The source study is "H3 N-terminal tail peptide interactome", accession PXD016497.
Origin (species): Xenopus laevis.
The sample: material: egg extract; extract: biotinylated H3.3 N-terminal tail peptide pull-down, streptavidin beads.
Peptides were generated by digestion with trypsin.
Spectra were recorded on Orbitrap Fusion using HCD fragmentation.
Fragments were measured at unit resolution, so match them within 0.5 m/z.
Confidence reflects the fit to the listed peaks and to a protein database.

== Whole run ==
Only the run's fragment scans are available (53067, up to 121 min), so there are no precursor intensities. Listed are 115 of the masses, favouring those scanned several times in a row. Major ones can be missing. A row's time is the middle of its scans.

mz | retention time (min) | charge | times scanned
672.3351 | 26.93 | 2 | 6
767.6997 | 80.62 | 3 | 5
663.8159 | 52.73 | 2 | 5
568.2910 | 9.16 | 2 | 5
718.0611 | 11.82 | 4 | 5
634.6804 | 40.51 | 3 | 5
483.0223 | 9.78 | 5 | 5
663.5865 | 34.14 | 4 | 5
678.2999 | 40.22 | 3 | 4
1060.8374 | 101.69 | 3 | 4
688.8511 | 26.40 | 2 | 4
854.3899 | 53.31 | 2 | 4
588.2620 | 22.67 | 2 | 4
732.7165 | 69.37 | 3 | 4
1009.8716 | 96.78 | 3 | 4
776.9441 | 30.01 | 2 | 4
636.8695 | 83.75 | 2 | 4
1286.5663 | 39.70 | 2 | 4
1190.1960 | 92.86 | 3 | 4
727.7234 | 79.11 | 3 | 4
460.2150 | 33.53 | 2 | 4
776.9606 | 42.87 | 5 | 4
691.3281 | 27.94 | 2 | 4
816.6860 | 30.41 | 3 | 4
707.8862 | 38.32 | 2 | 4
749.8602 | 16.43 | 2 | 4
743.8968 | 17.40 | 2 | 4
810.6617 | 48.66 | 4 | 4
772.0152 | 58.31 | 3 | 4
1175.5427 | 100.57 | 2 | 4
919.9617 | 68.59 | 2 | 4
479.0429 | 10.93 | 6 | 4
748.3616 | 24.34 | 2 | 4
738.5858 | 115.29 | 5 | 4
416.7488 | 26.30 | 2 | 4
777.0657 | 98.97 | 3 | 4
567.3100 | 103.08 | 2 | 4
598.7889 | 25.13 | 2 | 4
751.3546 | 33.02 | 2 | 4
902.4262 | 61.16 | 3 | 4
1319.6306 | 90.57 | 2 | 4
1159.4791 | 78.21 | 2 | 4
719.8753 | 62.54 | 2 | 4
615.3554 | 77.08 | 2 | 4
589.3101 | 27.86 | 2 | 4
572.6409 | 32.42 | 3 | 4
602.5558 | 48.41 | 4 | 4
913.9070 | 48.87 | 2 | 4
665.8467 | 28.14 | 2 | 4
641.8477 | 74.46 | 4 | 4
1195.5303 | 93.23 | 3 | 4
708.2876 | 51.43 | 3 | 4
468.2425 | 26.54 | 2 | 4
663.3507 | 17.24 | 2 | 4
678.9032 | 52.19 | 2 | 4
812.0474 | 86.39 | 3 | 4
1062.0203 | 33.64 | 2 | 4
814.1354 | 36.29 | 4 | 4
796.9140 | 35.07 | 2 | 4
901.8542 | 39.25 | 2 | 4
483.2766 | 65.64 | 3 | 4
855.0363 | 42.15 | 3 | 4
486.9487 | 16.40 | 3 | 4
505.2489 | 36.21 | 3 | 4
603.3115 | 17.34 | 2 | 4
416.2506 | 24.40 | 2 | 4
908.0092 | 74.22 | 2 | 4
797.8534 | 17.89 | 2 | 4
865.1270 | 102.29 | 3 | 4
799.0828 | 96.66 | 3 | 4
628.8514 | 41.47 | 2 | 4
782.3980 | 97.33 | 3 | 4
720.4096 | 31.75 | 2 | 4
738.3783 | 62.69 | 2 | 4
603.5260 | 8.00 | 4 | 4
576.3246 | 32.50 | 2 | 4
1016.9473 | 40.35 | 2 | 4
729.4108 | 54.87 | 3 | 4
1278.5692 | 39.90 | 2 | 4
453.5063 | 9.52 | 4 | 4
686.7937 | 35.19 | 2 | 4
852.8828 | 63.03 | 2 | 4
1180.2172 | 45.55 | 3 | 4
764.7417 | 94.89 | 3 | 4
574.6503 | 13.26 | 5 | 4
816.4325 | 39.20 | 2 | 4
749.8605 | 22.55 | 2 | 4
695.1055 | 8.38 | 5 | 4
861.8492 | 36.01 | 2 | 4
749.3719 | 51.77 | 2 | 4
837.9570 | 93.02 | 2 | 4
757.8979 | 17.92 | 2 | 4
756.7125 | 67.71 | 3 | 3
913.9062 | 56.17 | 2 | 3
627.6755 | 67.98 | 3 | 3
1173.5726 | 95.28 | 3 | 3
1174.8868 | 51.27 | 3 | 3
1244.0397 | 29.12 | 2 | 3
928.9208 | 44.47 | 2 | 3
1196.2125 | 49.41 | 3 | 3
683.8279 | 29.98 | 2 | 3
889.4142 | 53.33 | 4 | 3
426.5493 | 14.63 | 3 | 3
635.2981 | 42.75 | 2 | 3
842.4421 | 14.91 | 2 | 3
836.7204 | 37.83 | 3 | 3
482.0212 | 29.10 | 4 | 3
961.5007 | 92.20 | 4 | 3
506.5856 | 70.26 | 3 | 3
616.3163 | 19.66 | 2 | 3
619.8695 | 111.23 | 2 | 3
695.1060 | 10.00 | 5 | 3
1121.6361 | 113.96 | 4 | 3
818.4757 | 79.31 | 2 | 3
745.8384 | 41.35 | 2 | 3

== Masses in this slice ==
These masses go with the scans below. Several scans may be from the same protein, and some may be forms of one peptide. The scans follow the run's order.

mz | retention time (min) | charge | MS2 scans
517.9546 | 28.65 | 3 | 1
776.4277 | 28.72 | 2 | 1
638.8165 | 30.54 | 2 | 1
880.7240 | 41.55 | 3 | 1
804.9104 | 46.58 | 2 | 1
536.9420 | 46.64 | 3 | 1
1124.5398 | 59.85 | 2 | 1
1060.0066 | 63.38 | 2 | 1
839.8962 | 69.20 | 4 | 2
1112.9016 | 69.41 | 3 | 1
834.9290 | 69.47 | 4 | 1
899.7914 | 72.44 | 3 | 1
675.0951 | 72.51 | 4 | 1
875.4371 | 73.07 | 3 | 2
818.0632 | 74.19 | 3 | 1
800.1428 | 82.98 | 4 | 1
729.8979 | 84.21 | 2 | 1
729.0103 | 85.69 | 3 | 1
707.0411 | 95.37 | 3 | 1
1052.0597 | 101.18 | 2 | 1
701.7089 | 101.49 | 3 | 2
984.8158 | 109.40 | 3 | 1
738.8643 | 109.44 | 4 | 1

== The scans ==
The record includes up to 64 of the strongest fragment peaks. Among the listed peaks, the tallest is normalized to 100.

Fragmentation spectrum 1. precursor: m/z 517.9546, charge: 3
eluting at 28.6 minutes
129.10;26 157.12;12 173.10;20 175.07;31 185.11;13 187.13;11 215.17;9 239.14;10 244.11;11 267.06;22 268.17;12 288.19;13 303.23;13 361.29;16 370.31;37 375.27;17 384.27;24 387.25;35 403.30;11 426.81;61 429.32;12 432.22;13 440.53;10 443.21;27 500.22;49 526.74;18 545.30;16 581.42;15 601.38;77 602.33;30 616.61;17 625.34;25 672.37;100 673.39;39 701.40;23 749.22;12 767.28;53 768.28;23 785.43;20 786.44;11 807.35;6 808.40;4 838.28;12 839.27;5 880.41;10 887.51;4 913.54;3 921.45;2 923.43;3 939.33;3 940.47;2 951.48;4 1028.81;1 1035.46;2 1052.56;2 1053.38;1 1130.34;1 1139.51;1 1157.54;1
Peptide: HEKEDGAIATIVIR (secure, 99%)
Fragment annotation:
y6 672.37
y5 601.38
b7 767.28
y4 500.22
y6 iso1 673.39
y3 387.25
y1 175.07
y5 iso1 602.33
b7^2 or y7-H2O^2 384.27
b7 iso1 768.28
b2 267.06
y7 785.43
b10^2 526.74
b7-H2O^2 375.27
y2 288.19
y1-H2O 157.12
y7 iso1 786.44
b8^2 440.53
b8 880.41
a2 239.14
b9 951.48
y9 913.54
a9 923.43
b10 1052.56
b10-NH3 1035.46
b10 iso1 1053.38
y11 1157.54

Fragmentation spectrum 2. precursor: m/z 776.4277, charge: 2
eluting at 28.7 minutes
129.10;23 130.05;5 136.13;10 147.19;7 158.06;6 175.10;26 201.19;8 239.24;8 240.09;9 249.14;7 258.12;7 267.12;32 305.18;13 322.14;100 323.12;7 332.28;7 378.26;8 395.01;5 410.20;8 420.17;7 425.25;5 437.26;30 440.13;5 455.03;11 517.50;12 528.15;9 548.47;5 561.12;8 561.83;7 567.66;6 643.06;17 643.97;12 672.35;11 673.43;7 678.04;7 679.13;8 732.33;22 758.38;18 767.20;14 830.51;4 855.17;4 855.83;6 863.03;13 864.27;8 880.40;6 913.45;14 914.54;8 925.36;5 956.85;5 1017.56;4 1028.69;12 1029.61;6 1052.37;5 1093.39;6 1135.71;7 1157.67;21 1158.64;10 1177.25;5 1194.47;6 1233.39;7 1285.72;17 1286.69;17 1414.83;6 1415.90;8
Same neutral mass as scan 1, in a different charge state and at about the same time. The peaks in common include that scan's b2, b8, b10, y1, y6, y9 and y11.
Peptide: HEKEDGAIATIVIR (secure, 99%)
Fragment annotation:
b2 267.12
y1 175.10
y11 1157.67
y12 1285.72
y12 iso1 1286.69
y9 913.45
y10 1028.69
y6 672.35
y11 iso1 1158.64
a2 239.24
b3-NH3 378.26
b6-NH3 679.13
y9 iso1 914.54
b2-H2O 249.14
y1-NH3 158.06
y10 iso1 1029.61
b8 880.40
y13 1414.83
b10 1052.37
b3 395.01

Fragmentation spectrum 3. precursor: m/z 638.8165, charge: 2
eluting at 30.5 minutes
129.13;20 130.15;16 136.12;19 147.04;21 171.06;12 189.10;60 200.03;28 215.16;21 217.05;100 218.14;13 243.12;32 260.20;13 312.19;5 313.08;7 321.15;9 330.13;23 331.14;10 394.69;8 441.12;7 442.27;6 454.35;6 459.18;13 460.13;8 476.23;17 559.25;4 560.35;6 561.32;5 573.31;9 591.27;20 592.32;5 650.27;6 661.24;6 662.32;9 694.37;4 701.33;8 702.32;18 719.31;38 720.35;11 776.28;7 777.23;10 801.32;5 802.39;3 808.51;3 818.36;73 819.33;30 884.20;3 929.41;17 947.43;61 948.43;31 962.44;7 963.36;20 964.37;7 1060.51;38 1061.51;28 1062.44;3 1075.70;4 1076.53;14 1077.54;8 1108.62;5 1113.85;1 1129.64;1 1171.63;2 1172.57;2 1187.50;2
Peptide: SELEVQDSELK (secure, 99%)
Fragment annotation:
b2 217.05
y7 818.36
y8 947.43
a2 189.10
y6 719.31
y9 1060.51
y2-NH3 243.12
y8 iso1 948.43
y7 iso1 819.33
b2-NH3 200.03
y9 iso1 1061.51
b3 330.13
y1 147.04
y1-H2O 129.13
y5 591.27
y6-NH3 702.32
y4 476.23
y8-H2O 929.41
b4 459.18
y2 260.20
y6 iso1 720.35
y5-H2O 573.31
y6-H2O 701.33
b4-H2O 441.12
b3-NH3 313.08
b3-H2O 312.19
y5 iso1 592.32
y10-NH3 1172.57
y10-H2O 1171.63

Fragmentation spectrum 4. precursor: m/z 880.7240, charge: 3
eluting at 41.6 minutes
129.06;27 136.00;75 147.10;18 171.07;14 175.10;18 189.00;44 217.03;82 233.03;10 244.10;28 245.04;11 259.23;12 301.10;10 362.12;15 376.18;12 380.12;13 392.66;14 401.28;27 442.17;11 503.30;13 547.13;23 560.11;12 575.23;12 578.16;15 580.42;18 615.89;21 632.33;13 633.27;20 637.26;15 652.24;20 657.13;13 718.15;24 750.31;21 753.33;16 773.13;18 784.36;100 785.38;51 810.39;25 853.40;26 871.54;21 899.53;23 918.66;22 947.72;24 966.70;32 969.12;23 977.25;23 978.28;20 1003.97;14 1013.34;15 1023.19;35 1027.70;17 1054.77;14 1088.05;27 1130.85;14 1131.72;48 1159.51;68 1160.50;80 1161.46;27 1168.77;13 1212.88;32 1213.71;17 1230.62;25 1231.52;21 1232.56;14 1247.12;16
Peptide: SEYSEIDEEEAQAPYDPTGKPER (secure, 99%)
Fragment annotation:
y7 784.36
b2 217.03
imm Y 136.00
y10 1159.51
y7 iso1 785.38
a2 189.00
y18^2 1023.19
y17^2 966.70
y21^2 1212.88
y3 401.28
y11 1230.62
b17^2 977.25
y8 899.53
y11 iso1 1231.52
y11^2 615.89
b15^2 871.54
y10^2 580.42
y1 175.10
b5-H2O 578.16
b3-H2O 362.12
y7^2 392.66
y20^2 1130.85
b3 380.12

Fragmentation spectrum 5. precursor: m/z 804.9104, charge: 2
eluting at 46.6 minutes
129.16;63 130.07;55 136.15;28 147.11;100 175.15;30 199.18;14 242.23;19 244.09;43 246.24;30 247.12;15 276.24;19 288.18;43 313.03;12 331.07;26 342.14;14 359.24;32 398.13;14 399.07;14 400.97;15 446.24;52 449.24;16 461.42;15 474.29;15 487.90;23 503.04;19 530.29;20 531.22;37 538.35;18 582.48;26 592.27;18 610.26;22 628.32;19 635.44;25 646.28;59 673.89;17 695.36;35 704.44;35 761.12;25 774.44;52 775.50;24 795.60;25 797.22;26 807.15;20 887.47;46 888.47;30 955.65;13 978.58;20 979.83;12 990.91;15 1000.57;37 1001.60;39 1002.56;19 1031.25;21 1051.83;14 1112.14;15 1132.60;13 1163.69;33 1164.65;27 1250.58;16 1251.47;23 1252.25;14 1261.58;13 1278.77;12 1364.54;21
Peptide: SDQDYLLKDGDLVK (secure, 99%)
Fragment annotation:
y1 147.11
y1-H2O 129.16
y6 646.28
b4 446.24
y7 774.44
y8 887.47
y5 531.22
y9 1000.57
y10 1163.69
y3 359.24
a2 175.15
y8 iso1 888.47
y2 246.24
imm Y 136.15
y10 iso1 1164.65
y10^2 582.48
b3 331.07
y7 iso1 775.50
y6-H2O 628.32
b5-NH3 592.27
b11 1250.58
y4 474.29
y3-NH3 342.14
b3-H2O 313.03
y11 1278.77

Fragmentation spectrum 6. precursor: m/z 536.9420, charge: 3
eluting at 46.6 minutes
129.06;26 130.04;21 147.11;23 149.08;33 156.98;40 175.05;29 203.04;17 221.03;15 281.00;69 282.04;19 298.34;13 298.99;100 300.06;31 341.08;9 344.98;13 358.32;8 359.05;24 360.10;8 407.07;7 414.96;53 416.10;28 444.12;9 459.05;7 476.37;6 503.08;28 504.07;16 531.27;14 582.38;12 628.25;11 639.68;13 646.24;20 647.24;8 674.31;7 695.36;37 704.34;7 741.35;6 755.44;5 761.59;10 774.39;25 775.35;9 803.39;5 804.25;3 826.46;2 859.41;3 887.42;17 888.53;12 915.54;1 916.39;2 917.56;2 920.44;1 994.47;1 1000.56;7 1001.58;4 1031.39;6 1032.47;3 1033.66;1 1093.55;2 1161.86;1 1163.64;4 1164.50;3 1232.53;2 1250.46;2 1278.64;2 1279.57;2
The same neutral mass as scan 5, at another charge and at about the same time. Recurring here: scan 5's y5, y6, y7, y8, y9, y10, y10^2 and y11.
Peptide: SDQDYLLKDGDLVK (secure, 99%)
Fragment annotation:
y12-H2O^2 or y12-NH3^2 695.36
a2 175.05
y1-H2O 129.06
y7 774.39
y1 147.11
y6 646.24
y8 887.42
b2 203.04
y5 531.27
y11^2 639.68
y10^2 582.38
y8 iso1 888.53
y6-H2O 628.25
y13^2 761.59
y8^2 444.12
y7 iso1 775.35
y6 iso1 647.24
y9 1000.56
y9 iso1 1001.58
y10 1163.64
y10 iso1 1164.50
b11 1250.46
y11 1278.64
y11 iso1 1279.57

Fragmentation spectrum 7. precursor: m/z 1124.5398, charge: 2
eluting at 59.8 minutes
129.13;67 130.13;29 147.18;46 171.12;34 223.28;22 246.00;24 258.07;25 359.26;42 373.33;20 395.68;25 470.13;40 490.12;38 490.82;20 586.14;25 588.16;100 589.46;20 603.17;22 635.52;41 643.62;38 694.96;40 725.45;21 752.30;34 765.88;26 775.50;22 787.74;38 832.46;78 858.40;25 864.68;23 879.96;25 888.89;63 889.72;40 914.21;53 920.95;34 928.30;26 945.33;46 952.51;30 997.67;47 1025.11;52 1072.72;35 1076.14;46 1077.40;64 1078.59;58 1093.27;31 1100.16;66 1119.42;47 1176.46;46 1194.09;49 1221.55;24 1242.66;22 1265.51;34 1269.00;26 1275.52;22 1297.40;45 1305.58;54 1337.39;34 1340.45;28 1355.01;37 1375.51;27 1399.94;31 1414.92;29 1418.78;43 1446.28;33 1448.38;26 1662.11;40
Peptide: SRDNDPNDYVEQDDILIVK (secure, 99%)
Fragment annotation:
b5 588.16
b14^2 832.46
y1-H2O 129.13
b9 1077.40
b15^2 or y15^2 888.89
b11 1305.58
b8 914.21
b10 1176.46
y1 147.18
y16^2 or b16^2 945.33
y3 or b3 359.26
y9 1072.72
y10^2 586.14
y2 246.00
y12^2 725.45

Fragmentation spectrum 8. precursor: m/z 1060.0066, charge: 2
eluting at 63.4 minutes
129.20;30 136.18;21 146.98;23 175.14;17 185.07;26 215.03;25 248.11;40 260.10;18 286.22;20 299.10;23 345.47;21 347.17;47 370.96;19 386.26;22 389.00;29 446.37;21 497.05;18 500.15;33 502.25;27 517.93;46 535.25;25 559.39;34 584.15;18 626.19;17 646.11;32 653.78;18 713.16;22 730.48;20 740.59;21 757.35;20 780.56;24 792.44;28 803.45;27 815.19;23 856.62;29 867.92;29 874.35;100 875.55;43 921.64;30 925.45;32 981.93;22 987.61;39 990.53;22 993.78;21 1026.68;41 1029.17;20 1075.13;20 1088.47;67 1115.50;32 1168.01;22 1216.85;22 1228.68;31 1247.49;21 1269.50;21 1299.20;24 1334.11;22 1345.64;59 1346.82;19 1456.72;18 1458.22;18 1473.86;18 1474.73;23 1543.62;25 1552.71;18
Peptide: SGDEEQQEQTIAEDLVVTK (secure, 99%)
Fragment annotation:
y8 874.35
y10 1088.47
y12 1345.64
y3 347.17
b5 517.93
y8 iso1 875.55
y2 248.11
y9 987.61
y5 559.39
b5-H2O 500.15
b6 646.11
y1-H2O 129.20
b4 389.00
y7 803.45
b14-NH3 1543.62
y1 146.98
y4 446.37
b7-NH3 757.35
b4-H2O 370.96
y12 iso1 1346.82
b3 260.10
y13 1473.86
y13-NH3 1456.72

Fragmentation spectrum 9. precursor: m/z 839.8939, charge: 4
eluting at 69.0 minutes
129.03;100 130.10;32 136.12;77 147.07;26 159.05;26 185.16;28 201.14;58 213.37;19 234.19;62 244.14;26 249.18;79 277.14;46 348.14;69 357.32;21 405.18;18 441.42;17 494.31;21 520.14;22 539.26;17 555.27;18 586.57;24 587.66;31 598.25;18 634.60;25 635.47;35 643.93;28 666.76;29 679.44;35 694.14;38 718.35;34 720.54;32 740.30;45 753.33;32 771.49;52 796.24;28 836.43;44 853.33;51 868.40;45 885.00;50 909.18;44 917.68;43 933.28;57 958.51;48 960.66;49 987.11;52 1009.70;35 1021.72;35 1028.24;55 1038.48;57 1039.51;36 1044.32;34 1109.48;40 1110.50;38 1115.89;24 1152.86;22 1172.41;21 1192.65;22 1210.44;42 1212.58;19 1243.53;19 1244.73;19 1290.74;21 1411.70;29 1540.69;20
Peptide: LYAMHQEGNKNVGFDIEAETAAVKDMMESK (secure, 99%)
Fragment annotation:
y1-H2O 129.03
a2 249.18
imm Y 136.12
b3 348.14
y2 234.19
y9 1038.48
b15^2 853.33
b2 277.14
y7 868.40
y6 740.30
y11 1210.44
y10 1109.48
y9 iso1 1039.51
b18^2 1009.70
b9 1044.32
b11^2 643.93
y1 147.07
y11-H2O 1192.65
y4 494.31
b10 1172.41
y28^2 1540.69
y10^2 555.27
b5-H2O 598.25

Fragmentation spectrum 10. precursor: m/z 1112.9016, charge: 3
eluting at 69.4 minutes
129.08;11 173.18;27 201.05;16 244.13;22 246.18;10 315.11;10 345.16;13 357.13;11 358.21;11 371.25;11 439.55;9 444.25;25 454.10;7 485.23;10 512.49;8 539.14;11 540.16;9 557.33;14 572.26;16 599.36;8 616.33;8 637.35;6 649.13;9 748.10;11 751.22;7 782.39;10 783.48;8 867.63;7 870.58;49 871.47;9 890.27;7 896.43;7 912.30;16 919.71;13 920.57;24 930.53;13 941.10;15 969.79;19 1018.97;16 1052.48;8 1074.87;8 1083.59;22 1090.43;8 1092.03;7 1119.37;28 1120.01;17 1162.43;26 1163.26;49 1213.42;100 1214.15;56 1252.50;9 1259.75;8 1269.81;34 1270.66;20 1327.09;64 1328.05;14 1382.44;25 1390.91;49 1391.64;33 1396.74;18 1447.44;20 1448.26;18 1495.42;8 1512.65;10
Peptide: TVNELQNLTSAEVVVPRDQTPDENDQVVVK (secure, 99%)
Fragment annotation:
y22^2 1213.42
y24^2 1327.09
y25^2 1390.91
y15^2 870.58
y23^2 1269.81
y20^2 1119.37
y3^2 or a2 173.18
y21^2 1162.43
y4 or b4 444.25
y19^2 1083.59
y26^2 or b26^2 1447.44
y17^2 969.79
y18^2 1018.97
b8 or y8-H2O 912.30
b2 201.05
y5 572.26
b5 557.33
y8 930.53
y3 345.16
y16^2 919.71
y1-H2O 129.08
b5-H2O 539.14
y2 246.18
b3 315.11
b7-NH3 782.39
b23-H2O^2 1259.75

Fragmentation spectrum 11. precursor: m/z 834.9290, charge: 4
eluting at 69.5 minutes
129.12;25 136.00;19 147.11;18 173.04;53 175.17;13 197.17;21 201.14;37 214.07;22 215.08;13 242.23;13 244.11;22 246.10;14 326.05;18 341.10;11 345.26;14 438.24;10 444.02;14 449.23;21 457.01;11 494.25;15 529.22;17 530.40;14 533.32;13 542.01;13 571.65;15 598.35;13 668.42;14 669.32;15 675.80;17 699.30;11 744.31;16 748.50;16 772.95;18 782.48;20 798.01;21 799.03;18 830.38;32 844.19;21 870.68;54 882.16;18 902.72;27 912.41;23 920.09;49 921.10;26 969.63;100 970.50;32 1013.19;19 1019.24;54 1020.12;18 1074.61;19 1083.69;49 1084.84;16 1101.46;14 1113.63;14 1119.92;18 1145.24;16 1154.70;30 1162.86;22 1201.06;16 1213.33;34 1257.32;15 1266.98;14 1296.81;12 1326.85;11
The same neutral mass as scan 10, at another charge and at about the same time. The peaks in common include scan 10's y15^2, y16^2, y17^2, y18^2, y19^2, y21^2, y22^2 and y24^2.
Peptide: TVNELQNLTSAEVVVPRDQTPDENDQVVVK (secure, 99%)
Fragment annotation:
y17^2 969.63
y18^2 1019.24
y15^2 870.68
a2 173.04
y16^2 920.09
y19^2 1083.69
b2 201.14
y22^2 1213.33
prec-H2O^4 830.38
y1-H2O 129.12
b8 912.41
y21^2 1162.86
y1 147.11
a5 529.22
y6-H2O 669.32
b4 or y4 444.02
y3 345.26
y2 246.10
y24^2 1326.85

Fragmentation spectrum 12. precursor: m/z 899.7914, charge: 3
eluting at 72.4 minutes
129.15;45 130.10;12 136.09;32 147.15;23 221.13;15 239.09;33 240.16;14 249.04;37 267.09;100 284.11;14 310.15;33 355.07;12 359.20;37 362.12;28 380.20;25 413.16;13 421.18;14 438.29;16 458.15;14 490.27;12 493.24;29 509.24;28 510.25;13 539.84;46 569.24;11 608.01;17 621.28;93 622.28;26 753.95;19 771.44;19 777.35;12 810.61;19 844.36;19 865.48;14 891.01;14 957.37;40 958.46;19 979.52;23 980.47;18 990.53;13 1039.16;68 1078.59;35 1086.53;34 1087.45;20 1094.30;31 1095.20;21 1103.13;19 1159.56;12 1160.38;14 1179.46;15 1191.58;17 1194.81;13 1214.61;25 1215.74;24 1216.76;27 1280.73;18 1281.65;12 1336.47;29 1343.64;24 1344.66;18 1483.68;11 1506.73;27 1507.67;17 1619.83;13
Peptide: HELLQPFNVLYEKEGEYVAQYK (secure, 99%)
Fragment annotation:
b2 267.09
b5 621.28
y17^2 1039.16
b9^2 539.84
y1-H2O 129.15
y8 957.37
b2-H2O 249.04
b9 1078.59
y9 1086.53
a2 239.09
y2 310.15
imm Y 136.09
b4 493.24
b3-H2O 362.12
y4 509.24
y12 1506.73
b5 iso1 622.28
b3 380.20
y10 1214.61
y11 1343.64
b8 979.52
y1 147.15
y9 iso1 1087.45
y13^2 810.61
y12^2 753.95
y6 771.44
y8 iso1 958.46
y18^2 1103.13
b8 iso1 980.47
y21^2 1280.73
y11 iso1 1344.66
y12 iso1 1507.67
b10 1191.58
y10^2 608.01
y3 438.29
y3-NH3 421.18
b7 865.48
y13 1619.83
y16^2 990.53
b20^2 1194.81
y19^2 1159.56
b8^2 490.27
b12 1483.68

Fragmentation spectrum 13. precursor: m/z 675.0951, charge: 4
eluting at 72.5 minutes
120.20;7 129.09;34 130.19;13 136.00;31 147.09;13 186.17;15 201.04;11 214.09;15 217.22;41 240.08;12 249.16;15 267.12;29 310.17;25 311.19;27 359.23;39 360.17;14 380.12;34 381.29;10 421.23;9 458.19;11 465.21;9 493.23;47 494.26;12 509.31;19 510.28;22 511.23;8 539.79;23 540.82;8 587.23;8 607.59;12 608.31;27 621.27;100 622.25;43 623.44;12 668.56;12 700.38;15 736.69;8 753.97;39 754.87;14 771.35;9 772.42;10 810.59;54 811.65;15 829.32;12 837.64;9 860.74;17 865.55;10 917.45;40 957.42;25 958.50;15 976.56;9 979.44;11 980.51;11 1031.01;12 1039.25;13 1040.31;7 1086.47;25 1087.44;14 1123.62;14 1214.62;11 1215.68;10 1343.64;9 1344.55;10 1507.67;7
The same neutral mass as scan 12, at another charge and at about the same time. Shared peaks include scan 12's y6, y8, y9, y10, y11, y12^2, y13^2 and y17^2.
Peptide: HELLQPFNVLYEKEGEYVAQYK (secure, 99%)
Fragment annotation:
b5 621.27
y13^2 810.59
b4 493.23
b5 iso1 622.25
y15^2 917.45
y12^2 753.97
y1-H2O 129.09
b3 380.12
imm Y 136.00
b2 267.12
b5^2 311.19
y5 608.31
y2 310.17
y9 1086.47
y8 957.42
b9^2 539.79
y4 509.31
b6-H2O 700.38
b2-H2O 249.16
y8 iso1 958.50
y9 iso1 1087.44
y17^2 1039.25
y1 147.09
b4 iso1 494.26
y10 1214.62
b8 979.44
b7 865.55
b3 iso1 381.29
y10 iso1 1215.68
y6 771.35
a4 465.21
y3-NH3 421.23
y11 1343.64
b10-H2O^2 587.23
imm F 120.20

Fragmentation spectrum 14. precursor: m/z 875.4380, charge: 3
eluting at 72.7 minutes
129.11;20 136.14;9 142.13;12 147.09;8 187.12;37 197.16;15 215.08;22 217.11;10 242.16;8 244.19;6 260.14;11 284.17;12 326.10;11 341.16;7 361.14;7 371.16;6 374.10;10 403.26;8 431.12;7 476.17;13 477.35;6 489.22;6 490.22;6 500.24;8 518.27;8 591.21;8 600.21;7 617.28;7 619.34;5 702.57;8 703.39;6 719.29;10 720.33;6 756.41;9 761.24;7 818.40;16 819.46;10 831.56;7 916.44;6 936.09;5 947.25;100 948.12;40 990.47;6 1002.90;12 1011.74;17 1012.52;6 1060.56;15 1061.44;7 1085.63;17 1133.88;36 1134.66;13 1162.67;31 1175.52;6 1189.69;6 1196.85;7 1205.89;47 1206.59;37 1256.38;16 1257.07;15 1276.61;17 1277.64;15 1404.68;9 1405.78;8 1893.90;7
Relative to scan 3, this peptide measures about 1347.67 Da heavier. The peaks in common include that scan's y1, y2, y4, y5, y6, y7 and y9.
Peptide: ITSGPFEPDLYKSELEVQDSELK (secure, 99%)
Fragment annotation:
y16^2 or y8 947.25
y21^2 1205.89
a2 187.12
y19^2 1133.88
b2 215.08
y1-H2O 129.11
y11 1276.61
y17^2 1011.74
y7 818.40
y22^2 1256.38
y11 iso1 1277.64
b2-H2O 197.16
y9 1060.56
y4 476.17
y17-NH3^2 or y17-H2O^2 1002.90
b3-H2O 284.17
y2 260.14
y6 719.29
y7 iso1 819.46
y19^3 756.41
y12 1404.68
imm Y 136.14
y5 591.21
y2-H2O 242.16
y1 147.09
y12 iso1 1405.78
y9 iso1 1061.44
b4-H2O 341.16
a9 916.44
y6 iso1 720.33
y10 1189.69
y3-H2O 371.16

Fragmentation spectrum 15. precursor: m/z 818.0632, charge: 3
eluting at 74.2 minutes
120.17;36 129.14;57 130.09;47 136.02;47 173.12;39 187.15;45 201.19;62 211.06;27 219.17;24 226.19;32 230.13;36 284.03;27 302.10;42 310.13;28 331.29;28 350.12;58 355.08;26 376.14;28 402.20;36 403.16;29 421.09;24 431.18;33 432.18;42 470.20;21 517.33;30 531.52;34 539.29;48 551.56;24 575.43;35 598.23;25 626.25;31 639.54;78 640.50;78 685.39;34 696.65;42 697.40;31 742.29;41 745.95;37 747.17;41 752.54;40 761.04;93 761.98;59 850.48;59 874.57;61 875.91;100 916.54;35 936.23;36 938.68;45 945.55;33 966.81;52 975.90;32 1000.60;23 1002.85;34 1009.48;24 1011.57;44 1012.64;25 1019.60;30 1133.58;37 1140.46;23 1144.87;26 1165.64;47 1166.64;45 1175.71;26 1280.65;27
Peptide: (+42.01)-SGDEEQQEQTIAEDLVVTKYK (secure, 99%)
Fragment annotation:
y7 850.48
y1-H2O 129.14
y4 539.29
y10 1165.64
imm Y 136.02
b2 187.15
y17^2 1011.57
b3 302.10
y19^2 1133.58
b4 431.18
y2 310.13
b3-H2O 284.03
b20-H2O^2 or b20-NH3^2 1144.87

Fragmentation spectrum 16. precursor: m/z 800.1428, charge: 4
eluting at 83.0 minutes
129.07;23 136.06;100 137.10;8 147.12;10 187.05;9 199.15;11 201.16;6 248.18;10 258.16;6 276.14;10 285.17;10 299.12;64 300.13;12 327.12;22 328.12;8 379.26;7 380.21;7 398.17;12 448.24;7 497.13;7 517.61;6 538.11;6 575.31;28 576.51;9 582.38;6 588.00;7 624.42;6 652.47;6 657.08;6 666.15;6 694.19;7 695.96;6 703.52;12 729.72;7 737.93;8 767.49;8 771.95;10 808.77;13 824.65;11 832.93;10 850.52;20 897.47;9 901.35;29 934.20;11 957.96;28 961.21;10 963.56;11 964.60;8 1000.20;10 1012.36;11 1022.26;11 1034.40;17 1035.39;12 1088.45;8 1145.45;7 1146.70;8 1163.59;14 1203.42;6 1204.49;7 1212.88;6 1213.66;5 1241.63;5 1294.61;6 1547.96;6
Peptide: YYAVNYPLRDGIDDESYEAIFKPVMTK (secure, 99%)
Fragment annotation:
imm Y 136.06
a2 299.12
y23^3 901.35
y5 575.31
y25^3 957.96
y1-H2O 129.07
b2 327.12
y7 850.52
y10 1163.59
y21^3 808.77
b3 398.17
y6 703.52
y8 963.56
y1 147.12
y2 248.18
y13^2 771.95
y8 iso1 964.60
y10-NH3 1146.70
b4 497.13
b3-H2O 380.21
y3 379.26
b11^2 657.08
y10^2 582.38
y21^2 1212.88

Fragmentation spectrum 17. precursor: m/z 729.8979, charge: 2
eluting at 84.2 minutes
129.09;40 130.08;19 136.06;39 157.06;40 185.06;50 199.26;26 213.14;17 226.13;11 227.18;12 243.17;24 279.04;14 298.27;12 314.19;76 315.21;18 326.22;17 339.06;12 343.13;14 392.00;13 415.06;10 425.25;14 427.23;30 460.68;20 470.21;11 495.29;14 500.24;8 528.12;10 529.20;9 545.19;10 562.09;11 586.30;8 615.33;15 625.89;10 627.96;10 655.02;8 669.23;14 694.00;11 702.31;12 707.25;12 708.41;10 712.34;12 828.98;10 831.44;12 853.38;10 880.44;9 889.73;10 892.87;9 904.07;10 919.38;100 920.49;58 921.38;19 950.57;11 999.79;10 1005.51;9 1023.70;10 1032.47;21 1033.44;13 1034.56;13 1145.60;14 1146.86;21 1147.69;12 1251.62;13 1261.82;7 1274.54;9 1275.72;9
Peptide: ALEILPDLVCSSAK (secure, 99%)
Fragment annotation:
y9 919.38
b3 314.19
y9 iso1 920.49
b2 185.06
y1-H2O 129.09
a2 157.06
b4 427.23
y10 1032.47
y5 495.29
y11 1145.60
y10 iso1 1033.44
y7 707.25
y12 1274.54

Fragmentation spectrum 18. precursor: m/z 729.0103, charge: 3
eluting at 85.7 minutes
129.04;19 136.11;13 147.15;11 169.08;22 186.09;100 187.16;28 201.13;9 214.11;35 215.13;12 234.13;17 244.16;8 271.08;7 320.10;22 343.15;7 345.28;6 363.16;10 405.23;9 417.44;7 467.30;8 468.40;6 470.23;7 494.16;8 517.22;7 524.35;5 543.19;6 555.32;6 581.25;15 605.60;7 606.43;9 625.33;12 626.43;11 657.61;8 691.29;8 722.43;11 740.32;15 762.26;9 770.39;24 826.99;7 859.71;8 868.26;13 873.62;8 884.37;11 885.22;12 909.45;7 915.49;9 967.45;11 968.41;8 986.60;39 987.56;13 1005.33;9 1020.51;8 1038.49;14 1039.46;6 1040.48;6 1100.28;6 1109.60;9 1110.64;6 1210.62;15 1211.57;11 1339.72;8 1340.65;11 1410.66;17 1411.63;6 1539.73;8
Relative to scan 9, the neutral mass is about 1171.54 Da lighter. Recurring here: that scan's y2, y4, y6, y7, y9, y10, y10^2 and y11.
Peptide: NVGFDIEAETAAVKDMMESK (secure, 99%)
Fragment annotation:
a2 186.09
y18^2 986.60
b2 214.11
y14^2 770.39
y1-H2O 129.04
y2 234.13
y13 1410.66
y6 740.32
y11 1210.62
y9 1038.49
y7 868.26
b3^2 136.11
y5 625.33
y8 967.45
y1 147.15
y16^2 884.37
y11 iso1 1211.57
y3 363.16
y10 1109.60
y19^3 691.29
y14 1539.73
y12 1339.72
y4 494.16
y8 iso1 968.41
b3 271.08
y15^2 826.99
y10 iso1 1110.64
y13 iso1 1411.63
y10^2 555.32
y9 iso1 1039.46
y3-H2O 345.28

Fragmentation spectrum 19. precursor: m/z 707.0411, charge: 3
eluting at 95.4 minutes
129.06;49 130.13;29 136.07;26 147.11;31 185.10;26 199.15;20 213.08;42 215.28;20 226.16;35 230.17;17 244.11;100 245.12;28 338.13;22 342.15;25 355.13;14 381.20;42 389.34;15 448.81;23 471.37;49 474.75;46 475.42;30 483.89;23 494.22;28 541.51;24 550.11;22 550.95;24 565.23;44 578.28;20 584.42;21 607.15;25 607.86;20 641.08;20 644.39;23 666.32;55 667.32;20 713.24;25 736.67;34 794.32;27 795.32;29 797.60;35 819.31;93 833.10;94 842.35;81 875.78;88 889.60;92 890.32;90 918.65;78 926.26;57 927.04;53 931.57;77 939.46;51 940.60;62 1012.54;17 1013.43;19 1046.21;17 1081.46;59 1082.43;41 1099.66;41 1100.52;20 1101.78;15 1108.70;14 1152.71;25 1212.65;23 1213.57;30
Peptide: NLRDVDEVASLLQTAIM(+15.99)SK (secure, 98%)
Fragment annotation:
b7 842.35
y6 666.32
b8^2 471.37
y1-H2O 129.06
y5 565.23
y3 381.20
b10 1099.66
y1 147.11
y4 494.22
y7 794.32
b6 713.24
b11^2 607.15
b11 1212.65
b10^2 550.11
b10 iso1 1100.52
y6 iso1 667.32
b9 1012.54

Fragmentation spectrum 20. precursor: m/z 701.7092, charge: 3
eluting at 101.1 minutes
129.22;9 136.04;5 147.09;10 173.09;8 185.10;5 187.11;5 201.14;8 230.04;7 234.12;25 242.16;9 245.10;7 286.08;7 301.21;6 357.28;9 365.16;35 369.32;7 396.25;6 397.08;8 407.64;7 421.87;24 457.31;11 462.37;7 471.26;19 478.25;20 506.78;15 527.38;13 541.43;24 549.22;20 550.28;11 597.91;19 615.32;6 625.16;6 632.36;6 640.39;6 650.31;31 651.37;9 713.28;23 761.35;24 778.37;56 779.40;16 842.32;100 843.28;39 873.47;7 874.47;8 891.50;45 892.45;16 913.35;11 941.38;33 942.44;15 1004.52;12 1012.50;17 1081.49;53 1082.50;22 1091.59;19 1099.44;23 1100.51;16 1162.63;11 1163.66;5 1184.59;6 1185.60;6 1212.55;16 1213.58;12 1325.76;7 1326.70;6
Compared with scan 19, this peptide measures about 16.00 Da lighter. The peaks in common include scan 19's b6, b7, b9, b10, b11 and y1. Moved by the same mass: scan 19's y3 to 365.16, y4 to 478.25, y5 to 549.22, y6 to 650.31, y7 to 778.37.
Peptide: NLRDVDEVASLLQTAIMSK (secure, 99%)
Fragment annotation:
b7 842.32
y7 778.37
b10-H2O 1081.49
y8 891.50
b7 iso1 843.28
y3 365.16
b8 941.38
y6 650.31
y2 234.12
b10-H2O^2 541.43
y7-NH3 761.35
b7^2 421.87
b10 1099.44
b6 713.28
b10-H2O iso1 1082.50
y4 478.25
y5 549.22
y10 1091.59
b8^2 or a4 471.26
b11-H2O^2 597.91
b9 1012.50
y8 iso1 892.45
b10 iso1 1100.51
b11 1212.55
y7 iso1 779.40
b8 iso1 942.44
b9^2 506.78
b11 iso1 1213.58
y9 1004.52
y11 1162.63
y1 147.09
b6^2 357.28
y6 iso1 651.37
y8-NH3 874.47
y8-H2O 873.47
b12 1325.76
y6-H2O 632.36
b12 iso1 1326.70
y11 iso1 1163.66

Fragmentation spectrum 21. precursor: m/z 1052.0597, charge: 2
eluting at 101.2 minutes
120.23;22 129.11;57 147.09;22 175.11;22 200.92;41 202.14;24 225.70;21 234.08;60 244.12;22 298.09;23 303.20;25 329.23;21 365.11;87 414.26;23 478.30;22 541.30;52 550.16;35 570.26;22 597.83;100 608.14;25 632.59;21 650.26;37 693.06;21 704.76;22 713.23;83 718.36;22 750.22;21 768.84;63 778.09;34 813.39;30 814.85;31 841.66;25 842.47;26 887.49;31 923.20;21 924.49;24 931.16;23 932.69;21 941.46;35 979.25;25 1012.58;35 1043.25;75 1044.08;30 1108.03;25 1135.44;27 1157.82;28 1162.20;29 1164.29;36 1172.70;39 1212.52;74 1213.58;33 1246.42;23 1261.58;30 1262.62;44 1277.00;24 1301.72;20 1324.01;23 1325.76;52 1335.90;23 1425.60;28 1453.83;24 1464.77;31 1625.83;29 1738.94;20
The same neutral mass as scan 20, in a different charge state and at about the same time. Recurring here: scan 20's b9, b11, b12, y1, y2, y3, y4 and y6.
Peptide: NLRDVDEVASLLQTAIMSK (secure, 99%)
Fragment annotation:
y3 365.11
b6 713.23
prec-H2O^2 1043.25
b11 1212.52
y2 234.08
y1-H2O 129.11
b12 1325.76
y6 650.26
b8 941.46
b10^2 550.16
b9 1012.58
b14^2 or y7 778.09
b11 iso1 1213.58
b15^2 813.39
y12 1261.58
b15 1625.83
a13 1425.60
b7 842.47
b18^2 979.25
b8-NH3 924.49
b13 1453.83
a5 570.26
y1 147.09
y4 478.30
b8-H2O 923.20
b16 1738.94

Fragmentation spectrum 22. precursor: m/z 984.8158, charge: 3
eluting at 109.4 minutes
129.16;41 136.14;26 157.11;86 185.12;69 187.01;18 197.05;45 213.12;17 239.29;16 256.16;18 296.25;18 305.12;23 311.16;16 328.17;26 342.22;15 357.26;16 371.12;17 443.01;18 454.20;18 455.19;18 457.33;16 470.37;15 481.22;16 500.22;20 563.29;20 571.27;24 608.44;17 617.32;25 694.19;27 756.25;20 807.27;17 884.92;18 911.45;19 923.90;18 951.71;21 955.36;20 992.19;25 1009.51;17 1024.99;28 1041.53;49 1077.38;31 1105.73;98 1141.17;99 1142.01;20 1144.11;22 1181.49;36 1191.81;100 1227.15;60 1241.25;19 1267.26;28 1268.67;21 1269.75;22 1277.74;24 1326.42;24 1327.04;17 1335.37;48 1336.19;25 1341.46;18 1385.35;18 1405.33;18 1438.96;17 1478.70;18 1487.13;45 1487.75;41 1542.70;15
Peptide: ALVDTATAGASLLNLCEKGDAMIMEETGK (secure, 99%)
Fragment annotation:
y23^2 1191.81
y22^2 1141.17
y21^2 1105.73
a2 157.11
b2 185.12
y24^2 1227.15
y19^2 1041.53
y26^2 1335.37
y1-H2O 129.16
y11 1181.49
y20^2 1077.38
y6 694.19
b6 571.27
y25^2 1277.74
y3 305.12
y25-H2O^2 1268.67
y5 563.29
b5 500.22
y2-NH3 187.01
y16^2 884.92
a3 256.16
a4 371.12
y9 1009.51
y7 807.27

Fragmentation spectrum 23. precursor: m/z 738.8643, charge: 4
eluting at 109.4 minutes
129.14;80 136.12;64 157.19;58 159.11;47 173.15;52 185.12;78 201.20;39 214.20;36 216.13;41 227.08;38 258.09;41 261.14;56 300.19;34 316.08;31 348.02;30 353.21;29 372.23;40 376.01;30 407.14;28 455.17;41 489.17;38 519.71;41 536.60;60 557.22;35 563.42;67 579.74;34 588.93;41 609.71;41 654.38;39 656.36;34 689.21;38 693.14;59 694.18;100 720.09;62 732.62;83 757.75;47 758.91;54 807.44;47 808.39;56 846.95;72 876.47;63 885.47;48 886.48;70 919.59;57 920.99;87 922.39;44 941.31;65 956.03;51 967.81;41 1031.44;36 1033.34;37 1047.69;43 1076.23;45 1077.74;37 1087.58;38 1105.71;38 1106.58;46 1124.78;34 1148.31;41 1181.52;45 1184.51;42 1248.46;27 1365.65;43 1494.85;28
The same neutral mass as scan 22, at another charge and at about the same time. Recurring here: that scan's b2, y5, y6, y7, y11 and y21^2.
Peptide: ALVDTATAGASLLNLCEKGDAMIMEETGK (probable, 90%)
Fragment annotation:
y6 694.18
y1-H2O 129.14
b2 185.12
b18^2 886.48
y5 563.42
y17^2 941.31
a2 157.19
b16^2 757.75
y7 807.44
y11 1181.52
b13 1184.51
y21^2 1105.71
y6^2 348.02

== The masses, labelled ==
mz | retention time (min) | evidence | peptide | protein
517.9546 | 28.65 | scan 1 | HEKEDGAIATIVIR | cct8.L
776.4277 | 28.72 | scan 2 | HEKEDGAIATIVIR | cct8.L
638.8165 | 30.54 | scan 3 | SELEVQDSELK | Pa2g4
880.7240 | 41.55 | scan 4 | SEYSEIDEEEAQAPYDPTGKPER | polr2c.S
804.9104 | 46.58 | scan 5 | SDQDYLLKDGDLVK | Pa2g4
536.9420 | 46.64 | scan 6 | SDQDYLLKDGDLVK | Pa2g4
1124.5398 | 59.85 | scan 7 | SRDNDPNDYVEQDDILIVK | polr2c.S
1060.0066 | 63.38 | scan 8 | SGDEEQQEQTIAEDLVVTK | Pa2g4
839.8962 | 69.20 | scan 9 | LYAMHQEGNKNVGFDIEAETAAVKDMMESK | cct8.L
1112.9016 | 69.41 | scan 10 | TVNELQNLTSAEVVVPRDQTPDENDQVVVK | igf2bp3-b
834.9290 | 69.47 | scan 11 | TVNELQNLTSAEVVVPRDQTPDENDQVVVK | igf2bp3-b
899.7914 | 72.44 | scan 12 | HELLQPFNVLYEKEGEYVAQYK | Pa2g4
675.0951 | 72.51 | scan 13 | HELLQPFNVLYEKEGEYVAQYK | Pa2g4
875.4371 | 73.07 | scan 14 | ITSGPFEPDLYKSELEVQDSELK | Pa2g4
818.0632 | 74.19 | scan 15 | (+42.01)-SGDEEQQEQTIAEDLVVTKYK | Pa2g4
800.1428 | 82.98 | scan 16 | YYAVNYPLRDGIDDESYEAIFKPVMTK | hdac1-b
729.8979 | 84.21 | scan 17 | ALEILPDLVCSSAK | cct8.L
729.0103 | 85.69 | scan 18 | NVGFDIEAETAAVKDMMESK | cct8.L
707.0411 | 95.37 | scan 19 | NLRDVDEVASLLQTAIM(+15.99)SK | cct8.L
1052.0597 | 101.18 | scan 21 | NLRDVDEVASLLQTAIMSK | cct8.L
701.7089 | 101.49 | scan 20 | NLRDVDEVASLLQTAIMSK | cct8.L
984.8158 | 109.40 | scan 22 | ALVDTATAGASLLNLCEKGDAMIMEETGK | Pa2g4
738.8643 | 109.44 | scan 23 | ALVDTATAGASLLNLCEKGDAMIMEETGK | Pa2g4

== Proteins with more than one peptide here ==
- Scans 1, 2, 9, 17, 18, 19, 20 and 21: 5 peptides of T-complex protein 1 subunit theta (cct8.L, Q7ZTL5). These scans cover residues 139-171, 365-378 and 467-496 of its 546 residues.
- Scans 3, 5, 6, 8, 12, 13, 14, 15, 22 and 23: 7 peptides of Proliferation-associated protein 2G4 (Pa2g4, Q7ZXR5). These scans cover residues 7-27, 39-67, 99-112, 304-325 and 338-360 of its 395 residues.
- Scans 4 and 7: 2 peptides of DNA-directed RNA polymerase II subunit RPB3 (polr2c.S, Q6IRR3). These scans cover residues 134-152 and 206-228 of its 275 residues.